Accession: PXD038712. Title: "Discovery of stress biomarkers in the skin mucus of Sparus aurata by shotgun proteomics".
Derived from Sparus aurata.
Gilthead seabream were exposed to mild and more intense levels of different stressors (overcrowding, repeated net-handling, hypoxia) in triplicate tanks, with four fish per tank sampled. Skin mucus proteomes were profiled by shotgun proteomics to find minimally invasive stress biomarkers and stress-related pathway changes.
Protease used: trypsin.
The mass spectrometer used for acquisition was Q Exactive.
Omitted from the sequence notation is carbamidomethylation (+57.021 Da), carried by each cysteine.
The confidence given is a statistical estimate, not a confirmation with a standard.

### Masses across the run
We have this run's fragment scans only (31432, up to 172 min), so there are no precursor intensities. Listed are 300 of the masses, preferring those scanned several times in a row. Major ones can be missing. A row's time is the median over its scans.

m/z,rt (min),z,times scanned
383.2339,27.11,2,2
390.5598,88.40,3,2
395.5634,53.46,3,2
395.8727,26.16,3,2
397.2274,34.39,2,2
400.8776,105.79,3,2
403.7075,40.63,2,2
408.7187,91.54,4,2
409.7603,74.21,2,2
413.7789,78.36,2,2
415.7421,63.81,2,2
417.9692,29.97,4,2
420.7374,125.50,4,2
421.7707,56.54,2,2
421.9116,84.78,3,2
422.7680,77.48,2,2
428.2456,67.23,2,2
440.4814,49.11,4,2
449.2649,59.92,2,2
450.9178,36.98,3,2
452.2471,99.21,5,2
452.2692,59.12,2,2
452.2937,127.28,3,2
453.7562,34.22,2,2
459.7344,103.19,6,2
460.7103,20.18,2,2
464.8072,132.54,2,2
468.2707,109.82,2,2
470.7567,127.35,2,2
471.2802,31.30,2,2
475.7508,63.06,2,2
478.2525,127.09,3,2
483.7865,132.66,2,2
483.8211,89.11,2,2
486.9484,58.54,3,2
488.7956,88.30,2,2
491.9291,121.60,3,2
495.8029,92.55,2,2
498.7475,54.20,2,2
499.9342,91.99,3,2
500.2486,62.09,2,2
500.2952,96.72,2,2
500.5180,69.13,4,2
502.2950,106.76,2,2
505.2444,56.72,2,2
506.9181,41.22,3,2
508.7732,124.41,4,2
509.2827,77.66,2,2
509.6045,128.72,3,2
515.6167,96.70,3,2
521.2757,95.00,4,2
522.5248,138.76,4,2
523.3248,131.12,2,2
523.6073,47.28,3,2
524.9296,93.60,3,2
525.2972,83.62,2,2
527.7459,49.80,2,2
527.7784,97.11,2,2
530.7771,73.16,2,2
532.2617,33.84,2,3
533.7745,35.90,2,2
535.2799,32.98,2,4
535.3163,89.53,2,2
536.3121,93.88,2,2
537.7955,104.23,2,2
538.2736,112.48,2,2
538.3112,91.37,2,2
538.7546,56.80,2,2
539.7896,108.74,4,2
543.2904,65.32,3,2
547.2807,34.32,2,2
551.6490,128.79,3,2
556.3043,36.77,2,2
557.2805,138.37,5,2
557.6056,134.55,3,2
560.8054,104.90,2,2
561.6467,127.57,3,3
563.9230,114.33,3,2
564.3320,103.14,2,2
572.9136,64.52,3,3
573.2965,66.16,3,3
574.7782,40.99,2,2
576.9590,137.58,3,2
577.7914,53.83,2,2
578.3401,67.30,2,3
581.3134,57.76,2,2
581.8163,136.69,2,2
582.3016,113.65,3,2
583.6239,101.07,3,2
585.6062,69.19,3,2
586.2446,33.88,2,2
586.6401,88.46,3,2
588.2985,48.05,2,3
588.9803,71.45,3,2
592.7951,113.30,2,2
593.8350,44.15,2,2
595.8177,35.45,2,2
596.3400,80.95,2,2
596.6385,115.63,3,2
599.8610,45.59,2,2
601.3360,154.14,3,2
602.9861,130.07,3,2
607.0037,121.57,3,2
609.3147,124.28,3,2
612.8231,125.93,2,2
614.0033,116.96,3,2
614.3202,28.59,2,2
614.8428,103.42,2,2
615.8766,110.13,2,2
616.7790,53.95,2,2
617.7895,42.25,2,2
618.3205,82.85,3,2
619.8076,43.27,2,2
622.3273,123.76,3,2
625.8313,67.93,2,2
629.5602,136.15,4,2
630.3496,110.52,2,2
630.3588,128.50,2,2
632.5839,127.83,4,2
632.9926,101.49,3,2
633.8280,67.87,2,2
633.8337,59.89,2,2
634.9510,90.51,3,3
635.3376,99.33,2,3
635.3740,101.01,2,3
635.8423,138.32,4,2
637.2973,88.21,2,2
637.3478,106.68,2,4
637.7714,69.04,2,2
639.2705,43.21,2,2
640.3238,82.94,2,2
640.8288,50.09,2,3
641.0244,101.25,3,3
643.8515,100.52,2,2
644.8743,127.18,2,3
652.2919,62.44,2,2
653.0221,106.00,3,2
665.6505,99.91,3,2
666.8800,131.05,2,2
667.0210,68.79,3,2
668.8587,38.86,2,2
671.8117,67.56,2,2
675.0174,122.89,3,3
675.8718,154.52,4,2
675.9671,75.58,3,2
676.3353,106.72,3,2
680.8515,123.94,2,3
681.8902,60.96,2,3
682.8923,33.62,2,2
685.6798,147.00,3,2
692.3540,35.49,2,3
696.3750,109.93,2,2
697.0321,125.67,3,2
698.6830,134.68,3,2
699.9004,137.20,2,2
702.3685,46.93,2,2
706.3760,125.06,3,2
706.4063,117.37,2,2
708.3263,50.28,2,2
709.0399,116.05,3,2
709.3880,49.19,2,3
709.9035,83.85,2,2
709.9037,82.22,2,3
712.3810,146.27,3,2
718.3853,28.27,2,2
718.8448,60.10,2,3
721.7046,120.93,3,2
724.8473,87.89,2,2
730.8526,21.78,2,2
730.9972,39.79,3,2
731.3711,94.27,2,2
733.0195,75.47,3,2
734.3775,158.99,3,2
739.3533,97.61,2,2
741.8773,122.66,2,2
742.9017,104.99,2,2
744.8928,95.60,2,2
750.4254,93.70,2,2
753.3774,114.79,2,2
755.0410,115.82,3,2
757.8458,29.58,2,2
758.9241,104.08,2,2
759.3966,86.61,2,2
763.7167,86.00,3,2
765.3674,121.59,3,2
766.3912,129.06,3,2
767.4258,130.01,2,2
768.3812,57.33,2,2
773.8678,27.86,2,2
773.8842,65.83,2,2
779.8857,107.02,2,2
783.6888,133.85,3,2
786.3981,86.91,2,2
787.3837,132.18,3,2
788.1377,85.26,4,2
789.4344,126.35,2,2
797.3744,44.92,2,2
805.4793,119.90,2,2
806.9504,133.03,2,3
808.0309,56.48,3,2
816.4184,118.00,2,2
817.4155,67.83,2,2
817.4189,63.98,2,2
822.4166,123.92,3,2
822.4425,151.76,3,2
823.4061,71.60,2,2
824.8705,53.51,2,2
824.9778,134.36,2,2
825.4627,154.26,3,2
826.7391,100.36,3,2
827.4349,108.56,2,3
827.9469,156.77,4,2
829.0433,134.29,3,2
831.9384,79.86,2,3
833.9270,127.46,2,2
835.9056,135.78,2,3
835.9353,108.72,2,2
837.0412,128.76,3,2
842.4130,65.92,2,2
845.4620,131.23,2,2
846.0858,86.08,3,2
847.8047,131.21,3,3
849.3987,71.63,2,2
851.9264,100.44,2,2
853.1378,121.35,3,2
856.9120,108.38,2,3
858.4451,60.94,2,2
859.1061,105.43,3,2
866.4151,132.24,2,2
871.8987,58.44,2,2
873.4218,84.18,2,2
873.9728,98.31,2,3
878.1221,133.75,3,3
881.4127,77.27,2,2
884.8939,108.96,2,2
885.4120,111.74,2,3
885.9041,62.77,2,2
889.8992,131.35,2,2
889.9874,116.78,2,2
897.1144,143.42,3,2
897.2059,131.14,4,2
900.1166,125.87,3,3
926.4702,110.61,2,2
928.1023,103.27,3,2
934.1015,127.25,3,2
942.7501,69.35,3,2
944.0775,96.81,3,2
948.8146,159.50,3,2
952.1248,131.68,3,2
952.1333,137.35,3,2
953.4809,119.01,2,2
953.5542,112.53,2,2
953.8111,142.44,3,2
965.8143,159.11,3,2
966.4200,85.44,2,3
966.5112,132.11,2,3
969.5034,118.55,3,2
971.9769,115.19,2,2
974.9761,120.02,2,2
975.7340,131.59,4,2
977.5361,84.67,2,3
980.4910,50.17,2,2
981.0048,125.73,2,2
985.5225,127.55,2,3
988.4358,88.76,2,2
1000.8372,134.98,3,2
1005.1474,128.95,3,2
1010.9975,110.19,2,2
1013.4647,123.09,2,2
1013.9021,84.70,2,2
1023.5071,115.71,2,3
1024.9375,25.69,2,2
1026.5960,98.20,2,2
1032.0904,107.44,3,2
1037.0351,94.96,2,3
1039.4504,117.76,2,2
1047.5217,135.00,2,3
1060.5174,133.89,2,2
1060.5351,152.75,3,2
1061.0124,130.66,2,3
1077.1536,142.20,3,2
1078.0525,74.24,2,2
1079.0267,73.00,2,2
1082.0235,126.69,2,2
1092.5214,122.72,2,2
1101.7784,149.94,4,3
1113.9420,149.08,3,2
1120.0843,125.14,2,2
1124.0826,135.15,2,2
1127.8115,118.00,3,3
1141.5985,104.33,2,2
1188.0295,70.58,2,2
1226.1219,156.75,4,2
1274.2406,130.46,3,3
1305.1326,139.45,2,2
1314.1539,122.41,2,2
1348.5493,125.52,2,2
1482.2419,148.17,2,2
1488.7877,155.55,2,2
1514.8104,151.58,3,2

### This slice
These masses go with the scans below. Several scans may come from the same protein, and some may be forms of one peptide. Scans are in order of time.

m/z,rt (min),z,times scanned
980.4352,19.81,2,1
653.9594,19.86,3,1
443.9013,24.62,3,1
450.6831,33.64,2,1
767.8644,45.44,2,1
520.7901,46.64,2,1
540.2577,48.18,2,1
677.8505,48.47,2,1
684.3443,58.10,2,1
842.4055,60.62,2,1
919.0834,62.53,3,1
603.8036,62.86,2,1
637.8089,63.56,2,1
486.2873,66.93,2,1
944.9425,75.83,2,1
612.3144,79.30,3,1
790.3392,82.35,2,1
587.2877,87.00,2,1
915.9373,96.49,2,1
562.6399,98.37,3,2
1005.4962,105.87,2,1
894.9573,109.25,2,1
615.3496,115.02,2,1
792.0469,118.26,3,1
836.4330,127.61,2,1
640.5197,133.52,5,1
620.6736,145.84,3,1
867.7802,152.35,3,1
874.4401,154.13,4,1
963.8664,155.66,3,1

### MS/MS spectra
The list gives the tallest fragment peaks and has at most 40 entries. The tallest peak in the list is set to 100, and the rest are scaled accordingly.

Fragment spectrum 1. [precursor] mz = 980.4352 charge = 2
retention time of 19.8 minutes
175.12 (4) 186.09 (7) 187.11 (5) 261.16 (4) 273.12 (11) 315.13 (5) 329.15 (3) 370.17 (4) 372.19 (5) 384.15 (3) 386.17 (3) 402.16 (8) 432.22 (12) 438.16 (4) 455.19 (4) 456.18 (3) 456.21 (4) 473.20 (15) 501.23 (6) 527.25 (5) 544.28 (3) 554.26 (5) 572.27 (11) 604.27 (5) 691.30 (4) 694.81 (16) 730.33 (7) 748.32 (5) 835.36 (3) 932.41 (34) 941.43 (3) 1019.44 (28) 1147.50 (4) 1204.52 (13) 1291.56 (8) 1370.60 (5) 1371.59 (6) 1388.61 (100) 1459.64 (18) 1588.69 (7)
Annotation:
175.12,y(1)+
186.09,GQ internal
187.11,b(2)+
273.12,SGQ internal
315.13,GQE internal
329.15,QEA internal
370.17,PSGQ internal
372.19,b(4)+
386.17,GQEA internal
402.16,SGQE internal
432.22,y(3)+
501.23,b(5)+
544.28,a(6)+
554.26,b(6)-H2O+
572.27,b(6)+
604.27,y(5)+
691.30,y(6)+
694.81,y(14)++
730.33,y(15)++
748.32,y(7)+
835.36,y(8)+
932.41,y(9)+
941.43,b(10)+
1019.44,y(10)+
1147.50,y(11)+
1204.52,y(12)+
1291.56,y(13)+
1370.60,y(14)-H2O+
1371.59,y(14)-NH3+
1388.61,y(14)+
1459.64,y(15)+
1588.69,y(16)+
Proposed sequence: VSGQEAPSGQSPSGSGDQER 99%
From: N-terminal amino-acid N(alpha)-acetyltransferase NatA (NAA10, A0A671XQ41)

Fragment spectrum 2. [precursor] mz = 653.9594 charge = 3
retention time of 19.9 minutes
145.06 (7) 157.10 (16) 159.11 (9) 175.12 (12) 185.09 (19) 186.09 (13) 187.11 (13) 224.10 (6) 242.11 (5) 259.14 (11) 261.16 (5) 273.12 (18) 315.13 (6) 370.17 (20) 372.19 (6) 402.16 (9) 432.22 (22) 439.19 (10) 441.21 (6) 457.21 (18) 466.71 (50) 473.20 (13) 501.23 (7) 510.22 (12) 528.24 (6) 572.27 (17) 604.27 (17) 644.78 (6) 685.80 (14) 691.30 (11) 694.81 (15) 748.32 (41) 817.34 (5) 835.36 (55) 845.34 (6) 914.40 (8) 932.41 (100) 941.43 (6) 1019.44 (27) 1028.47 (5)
Same neutral mass as scan 1, at another charge and at about the same time. Recurring here: scan 1's y(3)+, y(5)+, y(6)+, y(7)+, y(8)+, y(9)+, y(10)+ and y(14)++.
Annotation:
145.06,SG internal
157.10,PS-CO internal
159.11,a(2)+
175.12,y(1)+
185.09,PS internal
186.09,GQ internal
187.11,b(2)+
224.10,PSG-H2O internal
242.11,PSG internal
273.12,SGQ internal
315.13,GQE internal
370.17,PSGQ internal
372.19,b(4)+
402.16,SGQE internal
432.22,y(3)+
457.21,PSGQS internal
466.71,y(9)++
501.23,b(5)+
510.22,y(10)++
572.27,b(6)+
604.27,y(5)+
685.80,y(14)-H2O++
691.30,y(6)+
694.81,y(14)++
748.32,y(7)+
817.34,y(8)-H2O+
835.36,y(8)+
914.40,y(9)-H2O+
932.41,y(9)+
941.43,b(10)+
1019.44,y(10)+
1028.47,b(11)+
Proposed sequence: VSGQEAPSGQSPSGSGDQER 99%
From: N-terminal amino-acid N(alpha)-acetyltransferase NatA (NAA10, A0A671XQ41)

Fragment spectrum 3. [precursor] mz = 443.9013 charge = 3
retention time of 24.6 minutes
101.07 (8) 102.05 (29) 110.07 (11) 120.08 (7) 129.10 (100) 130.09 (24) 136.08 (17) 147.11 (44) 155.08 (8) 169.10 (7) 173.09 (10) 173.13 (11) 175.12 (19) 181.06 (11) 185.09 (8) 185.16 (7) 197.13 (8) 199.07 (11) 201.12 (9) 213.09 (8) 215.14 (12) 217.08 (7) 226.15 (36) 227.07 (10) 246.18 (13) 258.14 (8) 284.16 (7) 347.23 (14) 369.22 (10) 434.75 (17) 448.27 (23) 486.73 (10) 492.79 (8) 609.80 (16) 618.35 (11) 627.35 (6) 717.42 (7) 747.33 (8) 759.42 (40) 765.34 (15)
Annotation:
102.05,a(1)+
129.10,y(1)-H2O+
130.09,y(1)-NH3+
147.11,y(1)+
217.08,a(2)+
227.07,b(2)-H2O+
246.18,y(2)+
347.23,y(3)+
448.27,y(4)+
492.79,y(9)++
759.42,y(7)+
765.34,b(7)-H2O+
Proposed sequence: EDTPKPDVTTVK 99%
From: THUMP domain-containing protein 1 (THUMPD1, A0A671TQC2)

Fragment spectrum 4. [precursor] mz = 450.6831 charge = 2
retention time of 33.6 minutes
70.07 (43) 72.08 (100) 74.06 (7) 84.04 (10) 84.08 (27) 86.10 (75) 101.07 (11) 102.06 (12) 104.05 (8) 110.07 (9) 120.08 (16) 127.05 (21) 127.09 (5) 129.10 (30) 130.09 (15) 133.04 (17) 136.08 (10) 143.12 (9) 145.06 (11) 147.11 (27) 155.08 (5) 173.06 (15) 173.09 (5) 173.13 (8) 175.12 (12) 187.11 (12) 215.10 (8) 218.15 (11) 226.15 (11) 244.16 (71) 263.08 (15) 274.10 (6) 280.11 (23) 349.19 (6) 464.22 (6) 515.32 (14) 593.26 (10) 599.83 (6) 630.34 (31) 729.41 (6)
Annotation:
84.04,imm E-H2O
84.08,imm K-NH3
102.06,imm E
104.05,imm M
120.08,imm F
129.10,y(1)-H2O+
130.09,y(1)-NH3+
133.04,a(1)+
147.11,y(1)+
218.15,y(2)+
280.11,a(2)+
349.19,y(3)+
464.22,y(4)+
593.26,y(5)+
Proposed sequence: CFEDMAK 99%
From: High mobility group protein B2 (hmgb2b, A0A671UKL0)

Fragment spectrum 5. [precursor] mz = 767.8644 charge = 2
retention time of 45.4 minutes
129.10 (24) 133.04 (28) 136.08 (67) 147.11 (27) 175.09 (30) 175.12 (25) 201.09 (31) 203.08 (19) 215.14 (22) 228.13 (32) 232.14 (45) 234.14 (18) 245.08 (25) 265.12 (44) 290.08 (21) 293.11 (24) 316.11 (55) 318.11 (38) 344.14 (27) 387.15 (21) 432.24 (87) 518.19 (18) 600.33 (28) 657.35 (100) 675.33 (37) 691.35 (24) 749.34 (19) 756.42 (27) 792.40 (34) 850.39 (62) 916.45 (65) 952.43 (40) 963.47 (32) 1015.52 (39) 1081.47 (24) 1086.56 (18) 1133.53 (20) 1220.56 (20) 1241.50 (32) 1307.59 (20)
Annotation:
129.10,y(1)-H2O+
147.11,y(1)+
228.13,b(2)+
675.33,y(6)+
1133.53,y(10)+
1220.56,y(11)+
1307.59,y(12)+
Proposed sequence: LNSSSEELGLNDEK 90%
From: Mitogen-activated protein kinase kinase kinase kinase (MAP4K5, A0A671X3R1)
Probable second peptide in the scan: YECECTCSLVGR, charge 2, m/z 767.31; its peaks: y(1)+ 175.12, y(2)+ 232.14, b(2)+ 293.11, y(6)+ 691.35, y(7)+ 792.40, y(8)+ 952.43, y(9)+ 1081.47, y(10)+ 1241.50

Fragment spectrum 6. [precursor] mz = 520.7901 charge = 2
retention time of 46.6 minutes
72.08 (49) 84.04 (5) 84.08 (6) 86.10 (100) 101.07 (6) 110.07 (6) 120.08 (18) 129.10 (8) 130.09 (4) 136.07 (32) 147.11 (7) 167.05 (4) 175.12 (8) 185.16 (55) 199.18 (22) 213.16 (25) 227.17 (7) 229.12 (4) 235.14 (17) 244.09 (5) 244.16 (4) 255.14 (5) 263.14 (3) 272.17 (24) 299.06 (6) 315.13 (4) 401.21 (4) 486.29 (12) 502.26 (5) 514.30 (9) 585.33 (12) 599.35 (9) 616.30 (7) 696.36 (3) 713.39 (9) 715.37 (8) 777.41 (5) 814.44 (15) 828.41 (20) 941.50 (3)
Annotation:
72.08,imm V
84.04,imm E-H2O
86.10,imm L/I
101.07,imm Q
175.12,y(1)+
185.16,a(2)+
213.16,b(2)+
229.12,LD internal
244.09,DQ internal
255.14,y(2)-NH3+
272.17,y(2)+
315.13,DQA internal
401.21,y(3)+
514.30,y(4)+
585.33,y(5)+
696.36,y(6)-NH3+
713.39,y(6)+
828.41,y(7)+
941.50,y(8)+
Proposed sequence: VLDQALEPR 99%
From: Valine--tRNA ligase (VARS1, A0A671YKS2)

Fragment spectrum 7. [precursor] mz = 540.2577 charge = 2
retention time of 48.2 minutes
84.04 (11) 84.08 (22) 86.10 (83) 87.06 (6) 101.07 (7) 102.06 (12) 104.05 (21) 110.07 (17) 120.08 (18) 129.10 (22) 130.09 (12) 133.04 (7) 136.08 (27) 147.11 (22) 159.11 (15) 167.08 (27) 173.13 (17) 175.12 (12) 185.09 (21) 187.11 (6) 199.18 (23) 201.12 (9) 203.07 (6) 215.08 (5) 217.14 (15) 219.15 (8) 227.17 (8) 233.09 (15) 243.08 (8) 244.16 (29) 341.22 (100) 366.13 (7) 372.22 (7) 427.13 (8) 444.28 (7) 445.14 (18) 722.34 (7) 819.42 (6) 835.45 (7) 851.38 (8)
Annotation:
84.04,imm E-H2O
84.08,imm K-NH3
86.10,imm L/I
102.06,a(1)+
104.05,imm M
129.10,y(1)-H2O+
130.09,y(1)-NH3+
136.08,imm Y
147.11,y(1)+
203.07,SD internal
233.09,a(2)+
243.08,b(2)-H2O+
244.16,y(2)+
341.22,y(3)+
366.13,SDY internal
445.14,b(4)-H2O+
819.42,y(7)+
Proposed sequence: EMSDYIPPK 99%
From: High mobility group protein B2 (hmgb2b, A0A671UKL0)

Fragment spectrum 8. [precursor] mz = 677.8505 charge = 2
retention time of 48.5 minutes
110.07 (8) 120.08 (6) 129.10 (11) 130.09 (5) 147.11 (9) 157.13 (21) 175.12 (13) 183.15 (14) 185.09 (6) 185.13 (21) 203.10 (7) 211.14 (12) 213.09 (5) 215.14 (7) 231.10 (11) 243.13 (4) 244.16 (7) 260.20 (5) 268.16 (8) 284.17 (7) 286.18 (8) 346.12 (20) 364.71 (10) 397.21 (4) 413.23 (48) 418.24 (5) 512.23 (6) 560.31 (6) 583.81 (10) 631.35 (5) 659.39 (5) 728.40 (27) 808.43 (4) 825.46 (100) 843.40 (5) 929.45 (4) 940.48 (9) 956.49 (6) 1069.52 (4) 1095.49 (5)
Annotation:
157.13,a(2)+
175.12,y(1)+
185.09,DP-CO internal
185.13,b(2)+
203.10,TE-CO internal
213.09,DP internal
215.14,LT internal
231.10,TE internal
268.16,b(3)-H2O+
286.18,b(3)+
346.12,TED internal
364.71,y(7)++
397.21,b(4)-H2O+
413.23,y(8)++
512.23,b(5)-H2O+
560.31,y(5)+
631.35,y(6)+
728.40,y(7)+
808.43,y(8)-NH3+
825.46,y(8)+
940.48,y(9)+
1069.52,y(10)+
Proposed sequence: ALTEDPPASLNAR 99%
From: Valine--tRNA ligase (VARS1, A0A671YKS2)

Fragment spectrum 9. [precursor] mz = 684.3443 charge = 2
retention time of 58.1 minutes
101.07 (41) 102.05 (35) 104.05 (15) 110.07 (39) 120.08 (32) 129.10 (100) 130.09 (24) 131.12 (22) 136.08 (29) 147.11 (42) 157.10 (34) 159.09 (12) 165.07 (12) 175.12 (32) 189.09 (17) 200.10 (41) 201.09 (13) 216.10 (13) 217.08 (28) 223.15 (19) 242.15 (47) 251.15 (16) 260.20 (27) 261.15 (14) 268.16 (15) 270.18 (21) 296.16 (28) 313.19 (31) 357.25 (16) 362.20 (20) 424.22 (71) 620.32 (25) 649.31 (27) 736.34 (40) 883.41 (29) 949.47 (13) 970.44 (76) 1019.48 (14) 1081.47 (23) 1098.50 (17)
Annotation:
101.07,imm Q
102.05,imm E
120.08,imm F
129.10,a(2)+
130.09,y(1)-NH3+
147.11,y(1)+
157.10,b(2)+
216.10,QS internal
242.15,LQ internal
261.15,y(2)+
270.18,b(3)+
362.20,y(3)+
649.31,y(6)+
736.34,y(7)+
883.41,y(8)+
970.44,y(9)+
1081.47,y(10)-NH3+
1098.50,y(10)+
Proposed sequence: GVLQSFSGTETNK 99%
From: GTP:AMP phosphotransferase AK3, mitochondrial (AK3, A0A671WGQ8)

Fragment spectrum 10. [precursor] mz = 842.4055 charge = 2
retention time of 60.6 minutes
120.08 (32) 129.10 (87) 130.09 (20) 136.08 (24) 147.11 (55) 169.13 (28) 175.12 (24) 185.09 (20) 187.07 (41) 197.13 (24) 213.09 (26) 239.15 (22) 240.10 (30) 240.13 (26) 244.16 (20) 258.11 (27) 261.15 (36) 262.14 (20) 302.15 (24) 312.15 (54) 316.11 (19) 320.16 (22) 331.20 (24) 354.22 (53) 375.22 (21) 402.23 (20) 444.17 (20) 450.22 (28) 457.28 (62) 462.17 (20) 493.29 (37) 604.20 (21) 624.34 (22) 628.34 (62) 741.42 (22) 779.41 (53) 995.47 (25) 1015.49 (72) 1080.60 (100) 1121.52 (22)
Annotation:
129.10,y(1)-H2O+
130.09,y(1)-NH3+
147.11,y(1)+
187.07,b(2)+
261.15,y(2)+
316.11,b(3)+
444.17,b(4)+
457.28,y(4)+
604.20,b(5)+
624.34,PELIGN internal
628.34,y(6)+
741.42,y(7)+
1080.60,y(10)+
Proposed sequence: GEEQCPELIGNPVNK 99%
From: Glutamate--cysteine ligase (GCLC, A0A671YMF6)

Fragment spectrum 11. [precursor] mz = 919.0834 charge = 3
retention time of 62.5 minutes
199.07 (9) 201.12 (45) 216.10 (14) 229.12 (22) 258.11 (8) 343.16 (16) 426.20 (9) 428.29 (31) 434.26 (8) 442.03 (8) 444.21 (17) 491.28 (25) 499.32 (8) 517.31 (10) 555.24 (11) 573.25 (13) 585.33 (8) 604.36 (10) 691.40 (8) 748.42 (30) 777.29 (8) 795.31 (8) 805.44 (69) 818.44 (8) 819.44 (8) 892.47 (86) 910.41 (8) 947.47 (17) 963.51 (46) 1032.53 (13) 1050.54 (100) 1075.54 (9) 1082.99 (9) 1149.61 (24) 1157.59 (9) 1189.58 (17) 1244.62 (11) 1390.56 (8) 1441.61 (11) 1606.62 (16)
Annotation:
201.12,a(2)+
216.10,NT internal
229.12,b(2)+
258.11,EQ internal
343.16,b(3)+
426.20,b(4)-H2O+
434.26,y(4)+
444.21,b(4)+
491.28,y(5)+
555.24,b(5)-H2O+
573.25,b(5)+
604.36,y(6)+
691.40,y(7)+
748.42,y(8)+
795.31,b(14)-NH3++
805.44,y(9)+
892.47,y(10)+
963.51,y(11)+
1032.53,y(12)-H2O+
1050.54,y(12)+
1082.99,y(22)-H2O++
1149.61,y(13)+
1390.56,b(12)+
1606.62,b(14)+
Proposed sequence: DLNTEQEDDKDSSEVSASGGSLGSSLK 99%
From: Protein phosphatase 4, regulatory subunit 2b (ppp4r2b, A0A671XH26)
Probable second peptide in the scan: SPSM(+15.99)DLNQEATELQTR, charge 2, m/z 918.43; its peaks: y(4)+ 517.31, y(7)+ 818.44, y(8)+ 947.47, y(9)+ 1075.54, y(10)+ 1189.58

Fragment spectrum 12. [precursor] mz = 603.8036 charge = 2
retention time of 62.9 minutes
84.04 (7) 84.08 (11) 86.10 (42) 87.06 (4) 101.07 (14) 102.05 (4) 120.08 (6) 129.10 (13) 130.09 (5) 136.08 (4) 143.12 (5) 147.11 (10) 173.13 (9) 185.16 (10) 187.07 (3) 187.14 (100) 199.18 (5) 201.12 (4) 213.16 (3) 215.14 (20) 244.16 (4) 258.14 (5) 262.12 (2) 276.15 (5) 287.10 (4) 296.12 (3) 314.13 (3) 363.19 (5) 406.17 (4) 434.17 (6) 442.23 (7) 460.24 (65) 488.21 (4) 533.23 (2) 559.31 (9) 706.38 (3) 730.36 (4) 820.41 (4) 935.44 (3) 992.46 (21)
Annotation:
84.04,imm E-H2O
84.08,imm K-NH3
86.10,imm L/I
87.06,imm N
102.05,imm E
120.08,imm F
129.10,y(1)-H2O+
130.09,y(1)-NH3+
147.11,y(1)+
187.14,a(2)+
215.14,b(2)+
244.16,a(3)+
258.14,y(2)-H2O+
262.12,NF internal
276.15,y(2)+
287.10,GDN internal
296.12,PSE-H2O internal
314.13,PSE internal
363.19,y(3)+
434.17,GDNF internal
442.23,y(4)-H2O+
460.24,y(4)+
559.31,y(5)+
820.41,y(7)+
935.44,y(8)+
992.46,y(9)+
Proposed sequence: TLGDNFVPSEK 99%
From: Valine--tRNA ligase (VARS1, A0A671YKS2)

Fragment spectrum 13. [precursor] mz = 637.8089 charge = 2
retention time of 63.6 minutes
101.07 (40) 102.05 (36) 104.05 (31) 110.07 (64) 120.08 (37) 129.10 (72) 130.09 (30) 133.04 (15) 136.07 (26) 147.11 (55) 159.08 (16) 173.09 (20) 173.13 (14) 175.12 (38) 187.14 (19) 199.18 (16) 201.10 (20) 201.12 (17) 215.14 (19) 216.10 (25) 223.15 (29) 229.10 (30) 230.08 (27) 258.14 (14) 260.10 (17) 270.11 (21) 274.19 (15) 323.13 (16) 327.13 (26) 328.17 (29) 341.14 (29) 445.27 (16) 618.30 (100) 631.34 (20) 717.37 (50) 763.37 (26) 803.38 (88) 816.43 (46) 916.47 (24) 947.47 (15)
Annotation:
104.05,imm M
133.04,imm C(cam)
175.12,y(1)+
230.08,b(2)+
327.13,b(3)+
328.17,PMV internal
618.30,y(5)+
717.37,y(6)+
816.43,y(7)+
947.47,y(8)+
Proposed sequence: DNPMVVPVCSR picked at isotope +1 90%
From: Valine--tRNA ligase (VARS1, A0A671YKS2)

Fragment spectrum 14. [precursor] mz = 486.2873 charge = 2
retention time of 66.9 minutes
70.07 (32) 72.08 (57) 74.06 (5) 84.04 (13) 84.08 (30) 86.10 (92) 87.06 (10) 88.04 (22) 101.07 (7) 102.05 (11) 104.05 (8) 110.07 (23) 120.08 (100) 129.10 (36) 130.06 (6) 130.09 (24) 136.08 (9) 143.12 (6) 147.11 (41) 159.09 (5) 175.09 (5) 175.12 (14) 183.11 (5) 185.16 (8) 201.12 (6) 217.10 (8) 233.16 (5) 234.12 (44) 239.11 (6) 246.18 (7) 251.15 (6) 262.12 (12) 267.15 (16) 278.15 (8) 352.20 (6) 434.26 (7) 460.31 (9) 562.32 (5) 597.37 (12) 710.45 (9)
Annotation:
72.08,imm V
74.06,imm T
84.08,imm K-NH3
86.10,imm L/I
87.06,a(1)+
110.07,imm H
120.08,imm F
129.10,y(1)-H2O+
130.09,y(1)-NH3+
147.11,y(1)+
234.12,a(2)+
239.11,HT internal
246.18,y(2)+
251.15,LH internal
262.12,b(2)+
352.20,LHT internal
460.31,y(4)+
597.37,y(5)+
710.45,y(6)+
Proposed sequence: NFLHTLVK 99%
From: Chloride intracellular channel protein 2 (CLIC3, A0A671W8S0)

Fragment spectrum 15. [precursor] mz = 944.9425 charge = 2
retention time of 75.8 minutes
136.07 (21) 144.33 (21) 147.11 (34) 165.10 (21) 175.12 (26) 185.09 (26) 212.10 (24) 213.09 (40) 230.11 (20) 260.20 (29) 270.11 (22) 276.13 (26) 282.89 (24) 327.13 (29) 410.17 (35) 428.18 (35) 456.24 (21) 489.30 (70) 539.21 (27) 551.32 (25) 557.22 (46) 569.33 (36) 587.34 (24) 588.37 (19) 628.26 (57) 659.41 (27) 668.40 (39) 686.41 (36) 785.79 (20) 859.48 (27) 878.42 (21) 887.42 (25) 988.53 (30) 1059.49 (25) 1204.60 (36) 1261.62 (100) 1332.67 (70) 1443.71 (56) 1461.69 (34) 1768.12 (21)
Annotation:
147.11,y(1)+
185.09,a(2)+
212.10,PGG internal
213.09,b(2)+
230.11,TQ internal
260.20,y(2)+
270.11,b(3)+
327.13,b(4)+
410.17,b(5)-H2O+
428.18,b(5)+
489.30,y(4)+
539.21,b(6)-H2O+
557.22,b(6)+
588.37,y(5)+
628.26,b(7)+
659.41,y(6)+
859.48,y(8)+
878.42,y(18)-H2O++
887.42,y(18)++
988.53,y(9)+
1204.60,y(11)+
1261.62,y(12)+
1332.67,y(13)+
1461.69,y(14)+
Proposed sequence: DPGGTEAGSEEAEAVTQLK 99%
From: Vir like m6A methyltransferase associated (VIRMA, A0A671UJ09)

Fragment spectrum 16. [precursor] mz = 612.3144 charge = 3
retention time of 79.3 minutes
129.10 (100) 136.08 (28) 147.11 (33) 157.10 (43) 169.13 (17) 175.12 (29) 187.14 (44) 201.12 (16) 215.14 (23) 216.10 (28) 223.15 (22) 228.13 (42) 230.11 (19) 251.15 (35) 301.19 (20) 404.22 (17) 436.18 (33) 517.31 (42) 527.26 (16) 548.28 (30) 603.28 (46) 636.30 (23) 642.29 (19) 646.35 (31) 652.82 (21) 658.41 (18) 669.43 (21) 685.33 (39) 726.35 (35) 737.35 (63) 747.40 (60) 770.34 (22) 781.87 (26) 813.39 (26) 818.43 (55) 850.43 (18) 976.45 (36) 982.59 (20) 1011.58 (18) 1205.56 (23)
Annotation:
129.10,a(2)+
136.08,imm Y
157.10,b(2)+
175.12,y(1)+
548.28,y(5)+
603.28,y(10)++
652.82,y(11)++
685.33,y(6)+
726.35,y(12)++
781.87,y(13)-NH3++
813.39,y(7)+
976.45,y(8)+
1205.56,y(10)+
Proposed sequence: GVVQFVTQYQHSSAQR 99%
From: Protein transport protein SEC23 (SEC23B, A0A671TXD4)
Probable second peptide in the scan: HLFEDQNTLTSICEK, charge 3, m/z 612.29; its peaks: y(1)+ 147.11, b(2)+ 251.15, y(3)+ 436.18, b(4)+ 527.26, y(5)+ 636.30, b(5)+ 642.29, y(6)+ 737.35, b(6)+ 770.34, y(7)+ 850.43

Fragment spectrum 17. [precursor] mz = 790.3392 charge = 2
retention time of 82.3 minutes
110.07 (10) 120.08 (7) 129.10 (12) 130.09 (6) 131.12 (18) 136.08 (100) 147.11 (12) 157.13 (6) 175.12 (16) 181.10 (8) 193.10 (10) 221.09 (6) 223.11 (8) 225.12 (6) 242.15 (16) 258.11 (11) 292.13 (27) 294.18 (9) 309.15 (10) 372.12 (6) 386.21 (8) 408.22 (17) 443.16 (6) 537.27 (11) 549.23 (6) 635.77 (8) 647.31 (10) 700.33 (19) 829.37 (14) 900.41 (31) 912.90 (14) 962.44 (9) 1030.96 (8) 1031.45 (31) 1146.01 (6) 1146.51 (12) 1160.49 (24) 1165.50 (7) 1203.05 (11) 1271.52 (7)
Annotation:
120.08,imm F
129.10,y(1)-H2O+
130.09,y(1)-NH3+
136.08,imm Y
147.11,y(1)+
193.10,GY-CO internal
221.09,GY internal
258.11,QE internal
292.13,b(3)+
294.18,y(2)+
408.22,y(3)+
537.27,y(4)+
549.23,b(5)+
635.77,y(10)-H2O++
700.33,y(5)+
829.37,y(6)+
900.41,y(7)+
1031.45,y(8)+
1160.49,y(9)+
1271.52,y(10)-NH3+
Proposed sequence: AGYQEMAEYENFK 99%
From: Protein transport protein SEC23 (SEC23B, A0A671TXD4)

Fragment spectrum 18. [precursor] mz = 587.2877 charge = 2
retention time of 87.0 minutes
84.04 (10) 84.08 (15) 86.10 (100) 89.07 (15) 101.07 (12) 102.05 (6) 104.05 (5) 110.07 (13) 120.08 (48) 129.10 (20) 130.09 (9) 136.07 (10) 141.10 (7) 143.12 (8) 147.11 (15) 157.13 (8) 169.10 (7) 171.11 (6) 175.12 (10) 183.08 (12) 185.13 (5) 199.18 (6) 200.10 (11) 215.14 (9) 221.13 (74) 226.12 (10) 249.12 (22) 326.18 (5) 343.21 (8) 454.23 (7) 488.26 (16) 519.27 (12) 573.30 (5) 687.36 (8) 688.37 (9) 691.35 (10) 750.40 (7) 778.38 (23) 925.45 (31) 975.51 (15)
Annotation:
120.08,imm F
175.12,y(1)+
221.13,a(2)+
249.12,b(2)+
326.18,y(3)-NH3+
343.21,y(3)+
454.23,y(8)-H2O++
691.35,y(6)+
778.38,y(7)+
925.45,y(8)+
Proposed sequence: TFFSSNFPAR 99%
From: 2-iminobutanoate/2-iminopropanoate deaminase (RIDA, A0A671TWX8)

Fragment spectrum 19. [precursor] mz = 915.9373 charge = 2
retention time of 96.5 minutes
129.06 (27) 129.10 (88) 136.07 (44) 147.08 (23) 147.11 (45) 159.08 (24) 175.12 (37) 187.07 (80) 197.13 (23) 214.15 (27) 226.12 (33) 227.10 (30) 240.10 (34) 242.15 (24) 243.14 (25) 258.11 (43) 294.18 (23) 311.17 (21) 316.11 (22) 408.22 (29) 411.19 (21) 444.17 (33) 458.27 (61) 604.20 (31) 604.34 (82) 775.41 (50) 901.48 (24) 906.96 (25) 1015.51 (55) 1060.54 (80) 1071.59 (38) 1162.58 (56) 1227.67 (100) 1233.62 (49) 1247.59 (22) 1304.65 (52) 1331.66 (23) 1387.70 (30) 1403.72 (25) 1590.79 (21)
Against scan 10, this peptide measures about 147.06 Da heavier. The peaks in common include scan 10's b(2)+, b(3)+, b(4)+ and b(5)+. Shifted by that mass: scan 10's y(1)+ to 294.18 (y(2)+ here), y(2)+ to 408.22 (y(3)+ here), y(4)+ to 604.34 (y(5)+ here), y(6)+ to 775.41 (y(7)+ here), y(10)+ to 1227.67 (y(11)+ here).
Annotation:
159.08,a(2)+
187.07,b(2)+
294.18,y(2)+
311.17,NPV internal
316.11,b(3)+
408.22,y(3)+
444.17,b(4)+
604.20,b(5)+
604.34,y(5)+
775.41,y(7)+
1227.67,y(11)+
1387.70,y(12)+
Proposed sequence: GEEQCPELIGNPVNKF 99%
From: Glutamate--cysteine ligase (GCLC, A0A671YMF6)

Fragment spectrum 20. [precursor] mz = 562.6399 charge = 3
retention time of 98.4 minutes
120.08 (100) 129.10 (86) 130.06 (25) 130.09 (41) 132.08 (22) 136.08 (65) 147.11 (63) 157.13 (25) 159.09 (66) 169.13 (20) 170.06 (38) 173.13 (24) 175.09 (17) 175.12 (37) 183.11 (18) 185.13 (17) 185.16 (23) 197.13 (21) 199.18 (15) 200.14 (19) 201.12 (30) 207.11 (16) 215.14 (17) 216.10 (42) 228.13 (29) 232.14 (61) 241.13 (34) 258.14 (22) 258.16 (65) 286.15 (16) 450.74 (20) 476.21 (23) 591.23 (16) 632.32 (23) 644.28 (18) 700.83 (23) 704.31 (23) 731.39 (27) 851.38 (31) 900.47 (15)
Annotation:
129.10,y(1)-H2O+
130.09,y(1)-NH3+
147.11,y(1)+
216.10,b(2)+
258.14,y(2)-NH3+
632.32,y(5)+
731.39,y(6)+
Proposed sequence: TNIQVALSQVEEVQK 90%
From: Direct IAP-binding protein with low pI (LOC115566482, A0A671YJA3)

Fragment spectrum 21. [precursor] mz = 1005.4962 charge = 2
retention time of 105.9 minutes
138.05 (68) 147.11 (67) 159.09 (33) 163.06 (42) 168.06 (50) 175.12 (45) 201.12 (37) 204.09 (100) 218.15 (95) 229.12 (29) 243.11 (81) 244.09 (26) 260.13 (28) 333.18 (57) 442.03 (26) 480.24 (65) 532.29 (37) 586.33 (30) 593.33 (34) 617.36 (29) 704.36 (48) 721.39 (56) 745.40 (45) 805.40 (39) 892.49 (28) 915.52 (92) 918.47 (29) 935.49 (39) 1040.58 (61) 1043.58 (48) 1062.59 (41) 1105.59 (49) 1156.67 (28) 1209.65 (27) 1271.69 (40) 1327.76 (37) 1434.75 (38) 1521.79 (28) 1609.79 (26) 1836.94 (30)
Annotation:
175.12,y(1)+
244.09,b(3)+
617.36,y(5)+
915.52,y(8)+
1043.58,y(9)+
1156.67,y(10)+
1271.69,y(11)+
1434.75,y(12)+
1521.79,y(13)+
Proposed sequence: GGETGSSYDLQGIQTELVR 99%
From: Uncharacterized protein (A0A671XHH6)

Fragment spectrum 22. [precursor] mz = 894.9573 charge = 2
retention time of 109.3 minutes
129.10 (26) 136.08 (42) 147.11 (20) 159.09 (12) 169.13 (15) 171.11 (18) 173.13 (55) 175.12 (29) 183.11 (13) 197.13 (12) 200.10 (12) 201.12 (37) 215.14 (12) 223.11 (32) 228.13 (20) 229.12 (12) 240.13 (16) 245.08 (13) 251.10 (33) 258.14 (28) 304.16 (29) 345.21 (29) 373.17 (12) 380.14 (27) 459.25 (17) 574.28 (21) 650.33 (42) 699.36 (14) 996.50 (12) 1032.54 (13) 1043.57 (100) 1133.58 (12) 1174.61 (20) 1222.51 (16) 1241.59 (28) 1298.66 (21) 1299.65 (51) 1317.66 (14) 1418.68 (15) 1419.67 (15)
Annotation:
129.10,y(1)-H2O+
147.11,y(1)+
171.11,b(2)+
240.13,b(3)-H2O+
258.14,b(3)+
345.21,y(3)+
373.17,GSLD internal
459.25,y(4)+
1043.57,y(10)+
1174.61,y(11)+
1418.68,y(13)+
Proposed sequence: IGSLDEMPSSSLLNPTK 99%
From: Thyroid hormone receptor associated protein 3b (thrap3b, A0A671U448)

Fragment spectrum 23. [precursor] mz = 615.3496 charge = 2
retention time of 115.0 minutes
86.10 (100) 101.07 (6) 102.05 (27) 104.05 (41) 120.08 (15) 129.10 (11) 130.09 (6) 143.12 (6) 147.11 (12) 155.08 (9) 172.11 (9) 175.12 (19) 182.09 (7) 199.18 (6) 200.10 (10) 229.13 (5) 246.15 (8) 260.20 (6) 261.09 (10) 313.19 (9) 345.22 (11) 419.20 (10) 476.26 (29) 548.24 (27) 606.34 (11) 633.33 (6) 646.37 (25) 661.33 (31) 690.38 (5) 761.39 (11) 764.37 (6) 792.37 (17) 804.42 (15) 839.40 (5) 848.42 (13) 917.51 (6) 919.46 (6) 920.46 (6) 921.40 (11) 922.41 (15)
Annotation:
86.10,imm L/I
101.07,a(1)+
102.05,imm E
104.05,imm M
129.10,y(1)-H2O+
130.09,y(1)-NH3+
147.11,y(1)+
172.11,a(2)+
182.09,b(2)-H2O+
200.10,b(2)+
260.20,y(2)+
313.19,b(3)+
606.34,prec-H2O++
690.38,y(6)+
804.42,y(7)+
839.40,b(8)-H2O+
917.51,y(8)+
Proposed sequence: QALINMGEILK 99%
From: 2-iminobutanoate/2-iminopropanoate deaminase (RIDA, A0A671TWX8)
Probable second peptide in the scan: RFDEIMEASDGIMVAR, charge 3, m/z 613.96; its peaks: y(1)+ 175.12, y(2)+ 246.15, y(3)+ 345.22, b(3)+ 419.20, y(4)+ 476.26, b(4)+ 548.24, y(6)+ 646.37, b(5)+ 661.33, y(7)+ 761.39, b(6)+ 792.37, y(8)+ 848.42, y(9)+ 919.46

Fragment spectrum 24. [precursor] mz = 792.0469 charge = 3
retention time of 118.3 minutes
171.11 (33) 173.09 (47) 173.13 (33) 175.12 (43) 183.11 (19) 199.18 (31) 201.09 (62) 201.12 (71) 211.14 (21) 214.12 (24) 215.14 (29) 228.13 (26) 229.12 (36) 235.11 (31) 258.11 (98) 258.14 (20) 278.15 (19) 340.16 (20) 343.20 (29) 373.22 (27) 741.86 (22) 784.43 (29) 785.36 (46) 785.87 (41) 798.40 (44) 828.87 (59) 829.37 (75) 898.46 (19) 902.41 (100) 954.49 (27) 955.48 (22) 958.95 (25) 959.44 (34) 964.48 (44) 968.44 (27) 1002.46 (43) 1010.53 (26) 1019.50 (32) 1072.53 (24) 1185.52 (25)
Annotation:
173.09,a(2)+
201.09,b(2)+
228.13,GGL internal
258.11,b(3)+
258.14,GLS internal
278.15,y(2)+
785.36,y(14)++
828.87,y(15)++
829.37,y(15)++ isotope
902.41,y(16)++
958.95,y(17)++
959.44,y(17)++ isotope
968.44,y(7)+
1002.46,y(18)++
Proposed sequence: AEGLSLFSGTGGLTDRPCYNMK 90%
From: Ankyrin repeat domain 40 (ANKRD40, A0A671UZ41)

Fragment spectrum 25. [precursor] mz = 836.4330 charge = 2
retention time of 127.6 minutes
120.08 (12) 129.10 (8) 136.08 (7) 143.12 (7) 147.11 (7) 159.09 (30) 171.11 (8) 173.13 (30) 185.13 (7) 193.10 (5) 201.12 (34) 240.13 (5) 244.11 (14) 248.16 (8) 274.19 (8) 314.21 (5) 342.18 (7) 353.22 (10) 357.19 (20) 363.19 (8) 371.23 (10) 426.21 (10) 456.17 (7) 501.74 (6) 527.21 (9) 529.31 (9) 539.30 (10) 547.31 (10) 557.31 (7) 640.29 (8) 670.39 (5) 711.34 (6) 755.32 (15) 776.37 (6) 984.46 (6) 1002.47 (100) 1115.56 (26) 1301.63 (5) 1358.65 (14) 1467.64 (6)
Annotation:
129.10,y(1)-H2O+
143.12,IG-CO internal
147.11,y(1)+
159.09,imm W
171.11,IG internal
173.13,a(2)+
185.13,AI internal
201.12,b(2)+
244.11,GW internal
248.16,y(2)+
314.21,b(3)+
353.22,b(4)-H2O+
357.19,IGW internal
363.19,y(3)+
371.23,b(4)+
456.17,PEND internal
501.74,y(9)++
527.21,PENDA internal
529.31,a(5)+
539.30,b(5)-H2O+
547.31,y(5)+
557.31,b(5)+
640.29,PENDAI internal
670.39,b(6)+
776.37,y(7)+
984.46,y(9)-H2O+
1002.47,y(9)+
1115.56,y(10)+
1301.63,y(11)+
1358.65,y(12)+
Proposed sequence: SIIGWLPENDAIDTK 99%
From: phosphoenolpyruvate carboxykinase (GTP) (LOC115570473, A0A671VLK4)

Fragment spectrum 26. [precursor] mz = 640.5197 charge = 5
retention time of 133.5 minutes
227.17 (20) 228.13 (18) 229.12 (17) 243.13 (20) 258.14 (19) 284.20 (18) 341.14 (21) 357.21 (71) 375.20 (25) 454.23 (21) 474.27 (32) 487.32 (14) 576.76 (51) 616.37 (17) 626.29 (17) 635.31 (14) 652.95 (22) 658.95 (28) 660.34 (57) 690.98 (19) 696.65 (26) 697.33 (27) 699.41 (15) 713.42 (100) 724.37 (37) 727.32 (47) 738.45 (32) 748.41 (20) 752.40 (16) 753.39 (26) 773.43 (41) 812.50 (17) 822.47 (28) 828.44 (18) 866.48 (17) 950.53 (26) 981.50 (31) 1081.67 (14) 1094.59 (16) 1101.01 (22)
Annotation:
227.17,LI internal
228.13,NL internal
229.12,ID internal
258.14,b(3)+
284.20,IVA internal
341.14,PEN internal
357.21,y(6)++
454.23,PENL internal
487.32,y(4)+
576.76,b(10)++
616.37,y(5)+
626.29,b(11)++
635.31,PGEHTL internal
658.95,b(18)+++
696.65,b(19)+++
713.42,y(6)+
727.32,b(13)++
828.44,y(7)+
1101.01,b(20)++
Proposed sequence: TGVIDHHNYDVSDPGEHTLIVADPENLLK 90%
From: Dolichyl-diphosphooligosaccharide--protein glycosyltransferase 48 kDa subunit (DDOST, A0A671URB6)

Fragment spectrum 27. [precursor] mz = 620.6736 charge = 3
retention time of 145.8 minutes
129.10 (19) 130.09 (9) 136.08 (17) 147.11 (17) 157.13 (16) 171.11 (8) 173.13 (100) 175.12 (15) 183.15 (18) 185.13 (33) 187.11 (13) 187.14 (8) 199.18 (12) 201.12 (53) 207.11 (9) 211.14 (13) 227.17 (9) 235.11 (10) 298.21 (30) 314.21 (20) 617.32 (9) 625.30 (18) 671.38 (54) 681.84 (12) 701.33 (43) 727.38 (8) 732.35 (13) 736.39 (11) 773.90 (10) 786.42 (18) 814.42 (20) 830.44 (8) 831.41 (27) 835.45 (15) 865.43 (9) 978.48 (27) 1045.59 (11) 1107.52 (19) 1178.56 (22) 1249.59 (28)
Annotation:
129.10,y(1)-H2O+
130.09,y(1)-NH3+
147.11,y(1)+
157.13,LA-CO internal
173.13,a(2)+
185.13,LA internal
199.18,LL-CO internal
201.12,b(2)+
227.17,LL internal
298.21,LLA internal
314.21,b(3)+
625.30,y(11)++
671.38,y(6)+
681.84,y(12)++
773.90,y(14)++
830.44,y(15)++
831.41,y(7)+
978.48,y(8)+
1107.52,y(9)+
1178.56,y(10)+
1249.59,y(11)+
Proposed sequence: SLLALIAAEFCPSSRPK 99%
From: Valine--tRNA ligase (VARS1, A0A671YKS2)

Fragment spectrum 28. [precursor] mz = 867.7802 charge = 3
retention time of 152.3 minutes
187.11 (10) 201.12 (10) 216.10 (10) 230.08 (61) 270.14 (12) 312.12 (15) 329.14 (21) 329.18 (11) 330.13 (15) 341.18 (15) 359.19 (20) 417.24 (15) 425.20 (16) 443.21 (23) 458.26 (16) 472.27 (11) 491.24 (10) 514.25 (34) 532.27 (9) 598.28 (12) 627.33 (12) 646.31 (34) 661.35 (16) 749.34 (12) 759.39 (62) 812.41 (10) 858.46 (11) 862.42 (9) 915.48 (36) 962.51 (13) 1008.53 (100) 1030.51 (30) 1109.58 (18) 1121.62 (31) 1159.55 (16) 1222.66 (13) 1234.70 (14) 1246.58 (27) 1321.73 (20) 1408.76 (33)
Annotation:
187.11,b(2)+
270.14,b(3)-H2O+
329.18,ISQ internal
341.18,b(4)-H2O+
359.19,b(4)+
417.24,y(3)+
458.26,b(5)+
532.27,y(4)+
646.31,y(5)+
759.39,y(6)+
858.46,y(7)+
915.48,y(8)+
1030.51,y(9)+
1159.55,y(10)+
1246.58,y(11)+
Proposed sequence: VSTAVISQLLDDLSEDGVLNDLER 99%
From: CARD domain-containing protein (A0A671UWN0)

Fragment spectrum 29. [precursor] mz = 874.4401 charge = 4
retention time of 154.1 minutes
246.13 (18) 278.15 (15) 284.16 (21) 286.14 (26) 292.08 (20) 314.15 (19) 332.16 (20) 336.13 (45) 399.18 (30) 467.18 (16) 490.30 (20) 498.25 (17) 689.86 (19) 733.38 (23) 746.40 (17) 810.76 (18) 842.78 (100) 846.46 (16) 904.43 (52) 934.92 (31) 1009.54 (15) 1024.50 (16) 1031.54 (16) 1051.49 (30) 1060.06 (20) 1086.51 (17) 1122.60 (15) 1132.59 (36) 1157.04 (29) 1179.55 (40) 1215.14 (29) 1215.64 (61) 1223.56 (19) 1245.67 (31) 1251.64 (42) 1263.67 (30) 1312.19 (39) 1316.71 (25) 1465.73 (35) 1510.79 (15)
Annotation:
292.08,MC internal
336.13,b(3)+
467.18,b(4)+
490.30,y(4)+
733.38,y(6)+
842.78,y(24)+++
846.46,y(7)+
1009.54,y(19)++
1031.54,y(9)+
1060.06,y(20)++
1132.59,y(10)+
1215.14,y(23)++
1215.64,y(23)++ isotope
1223.56,b(23)-NH3++
1245.67,y(11)+
1263.67,y(24)++
1312.19,y(25)++
1316.71,y(12)+
1510.79,y(14)+
Proposed sequence: GMFMMCIPPPNVTGSLHLGHALTNAIQDTLTR picked at isotope +1 90%
From: Valine--tRNA ligase (VARS1, A0A671YKS2)

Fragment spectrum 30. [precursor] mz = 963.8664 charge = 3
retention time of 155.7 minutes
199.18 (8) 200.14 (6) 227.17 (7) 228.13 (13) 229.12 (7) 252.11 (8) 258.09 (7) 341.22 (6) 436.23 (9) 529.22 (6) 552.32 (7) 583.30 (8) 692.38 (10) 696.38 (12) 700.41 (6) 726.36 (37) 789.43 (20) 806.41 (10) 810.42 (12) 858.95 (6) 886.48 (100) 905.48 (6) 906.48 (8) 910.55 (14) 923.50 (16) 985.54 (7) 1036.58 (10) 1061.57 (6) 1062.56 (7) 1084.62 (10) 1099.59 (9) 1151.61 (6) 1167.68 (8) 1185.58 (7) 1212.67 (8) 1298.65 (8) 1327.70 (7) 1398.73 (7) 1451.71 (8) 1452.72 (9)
Annotation:
199.18,IL-CO internal
200.14,NL-CO internal
227.17,IL internal
228.13,NL internal
229.12,LD internal
252.11,b(2)+
341.22,INI internal
436.23,b(4)+
552.32,PPPFL internal
583.30,b(5)+
692.38,y(6)+
696.38,b(6)+
726.36,b(13)++
789.43,y(7)+
810.42,b(7)+
886.48,y(8)+
906.48,b(8)-NH3+
923.50,b(8)+
985.54,y(9)+
1036.58,b(9)+
1099.59,y(10)+
1151.61,b(10)+
1212.67,y(11)+
1451.71,b(13)+
1452.72,b(13)+ isotope
Proposed sequence: HNLAFINILDENGLLINVPPPFLGMK 90%
From: Valine--tRNA ligase (VARS1, A0A671YKS2)

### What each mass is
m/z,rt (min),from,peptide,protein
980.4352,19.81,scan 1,VSGQEAPSGQSPSGSGDQER,NAA10
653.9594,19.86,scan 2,VSGQEAPSGQSPSGSGDQER,NAA10
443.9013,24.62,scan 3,EDTPKPDVTTVK,THUMPD1
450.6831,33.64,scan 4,CFEDMAK,hmgb2b
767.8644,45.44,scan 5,LNSSSEELGLNDEK,MAP4K5
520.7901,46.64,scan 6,VLDQALEPR,VARS1
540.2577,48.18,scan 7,EMSDYIPPK,hmgb2b
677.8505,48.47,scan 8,ALTEDPPASLNAR,VARS1
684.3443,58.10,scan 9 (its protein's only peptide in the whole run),GVLQSFSGTETNK,AK3 (rests on one peptide)
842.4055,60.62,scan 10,GEEQCPELIGNPVNK,GCLC
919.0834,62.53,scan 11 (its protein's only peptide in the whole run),DLNTEQEDDKDSSEVSASGGSLGSSLK,ppp4r2b (rests on one peptide)
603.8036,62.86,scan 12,TLGDNFVPSEK,VARS1
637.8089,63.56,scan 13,DNPMVVPVCSR picked at isotope +1,VARS1
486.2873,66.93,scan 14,NFLHTLVK,CLIC3
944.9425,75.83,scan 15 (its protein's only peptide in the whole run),DPGGTEAGSEEAEAVTQLK,VIRMA (rests on one peptide)
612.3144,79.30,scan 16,GVVQFVTQYQHSSAQR,SEC23B
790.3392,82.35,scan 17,AGYQEMAEYENFK,SEC23B
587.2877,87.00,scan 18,TFFSSNFPAR,RIDA
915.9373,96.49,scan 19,GEEQCPELIGNPVNKF,GCLC
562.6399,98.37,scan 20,TNIQVALSQVEEVQK,Direct IAP-binding protein with low pI (A0A671YJA3)
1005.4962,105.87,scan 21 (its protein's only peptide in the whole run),GGETGSSYDLQGIQTELVR,Uncharacterized protein (A0A671XHH6) (rests on one peptide)
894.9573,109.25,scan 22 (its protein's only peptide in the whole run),IGSLDEMPSSSLLNPTK,thrap3b (rests on one peptide)
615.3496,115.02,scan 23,QALINMGEILK,RIDA
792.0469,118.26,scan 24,AEGLSLFSGTGGLTDRPCYNMK,ANKRD40
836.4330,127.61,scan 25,SIIGWLPENDAIDTK,phosphoenolpyruvate carboxykinase (GTP) (A0A671VLK4)
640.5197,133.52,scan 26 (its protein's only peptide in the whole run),TGVIDHHNYDVSDPGEHTLIVADPENLLK,DDOST (rests on one peptide)
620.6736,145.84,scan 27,SLLALIAAEFCPSSRPK,VARS1
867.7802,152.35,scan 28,VSTAVISQLLDDLSEDGVLNDLER,CARD domain-containing protein (A0A671UWN0)
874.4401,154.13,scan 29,GMFMMCIPPPNVTGSLHLGHALTNAIQDTLTR picked at isotope +1,VARS1
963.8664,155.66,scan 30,HNLAFINILDENGLLINVPPPFLGMK,VARS1

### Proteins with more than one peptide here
- Scans 4 and 7: 2 peptides of High mobility group protein B2 (hmgb2b, A0A671UKL0). These scans cover residues 59-65 and 74-82 of its 201 residues.
- Scans 6, 8, 12, 13, 27, 29 and 30: 7 peptides of Valine--tRNA ligase (VARS1, A0A671YKS2). These scans cover residues 15-44, 133-141, 344-375, 614-639, 662-672 and 970-980 of its 1277 residues.
- Scans 10 and 19: 2 peptides of Glutamate--cysteine ligase (GCLC, A0A671YMF6). These scans cover residues 608-623 of its 624 residues.
- Scans 16 and 17: 2 peptides of Protein transport protein SEC23 (SEC23B, A0A671TXD4). These scans cover residues 482-497 and 675-687 of its 770 residues.
- Scans 18 and 23: 2 peptides of 2-iminobutanoate/2-iminopropanoate deaminase (RIDA, A0A671TWX8). These scans cover residues 57-67 and 98-107 of its 135 residues.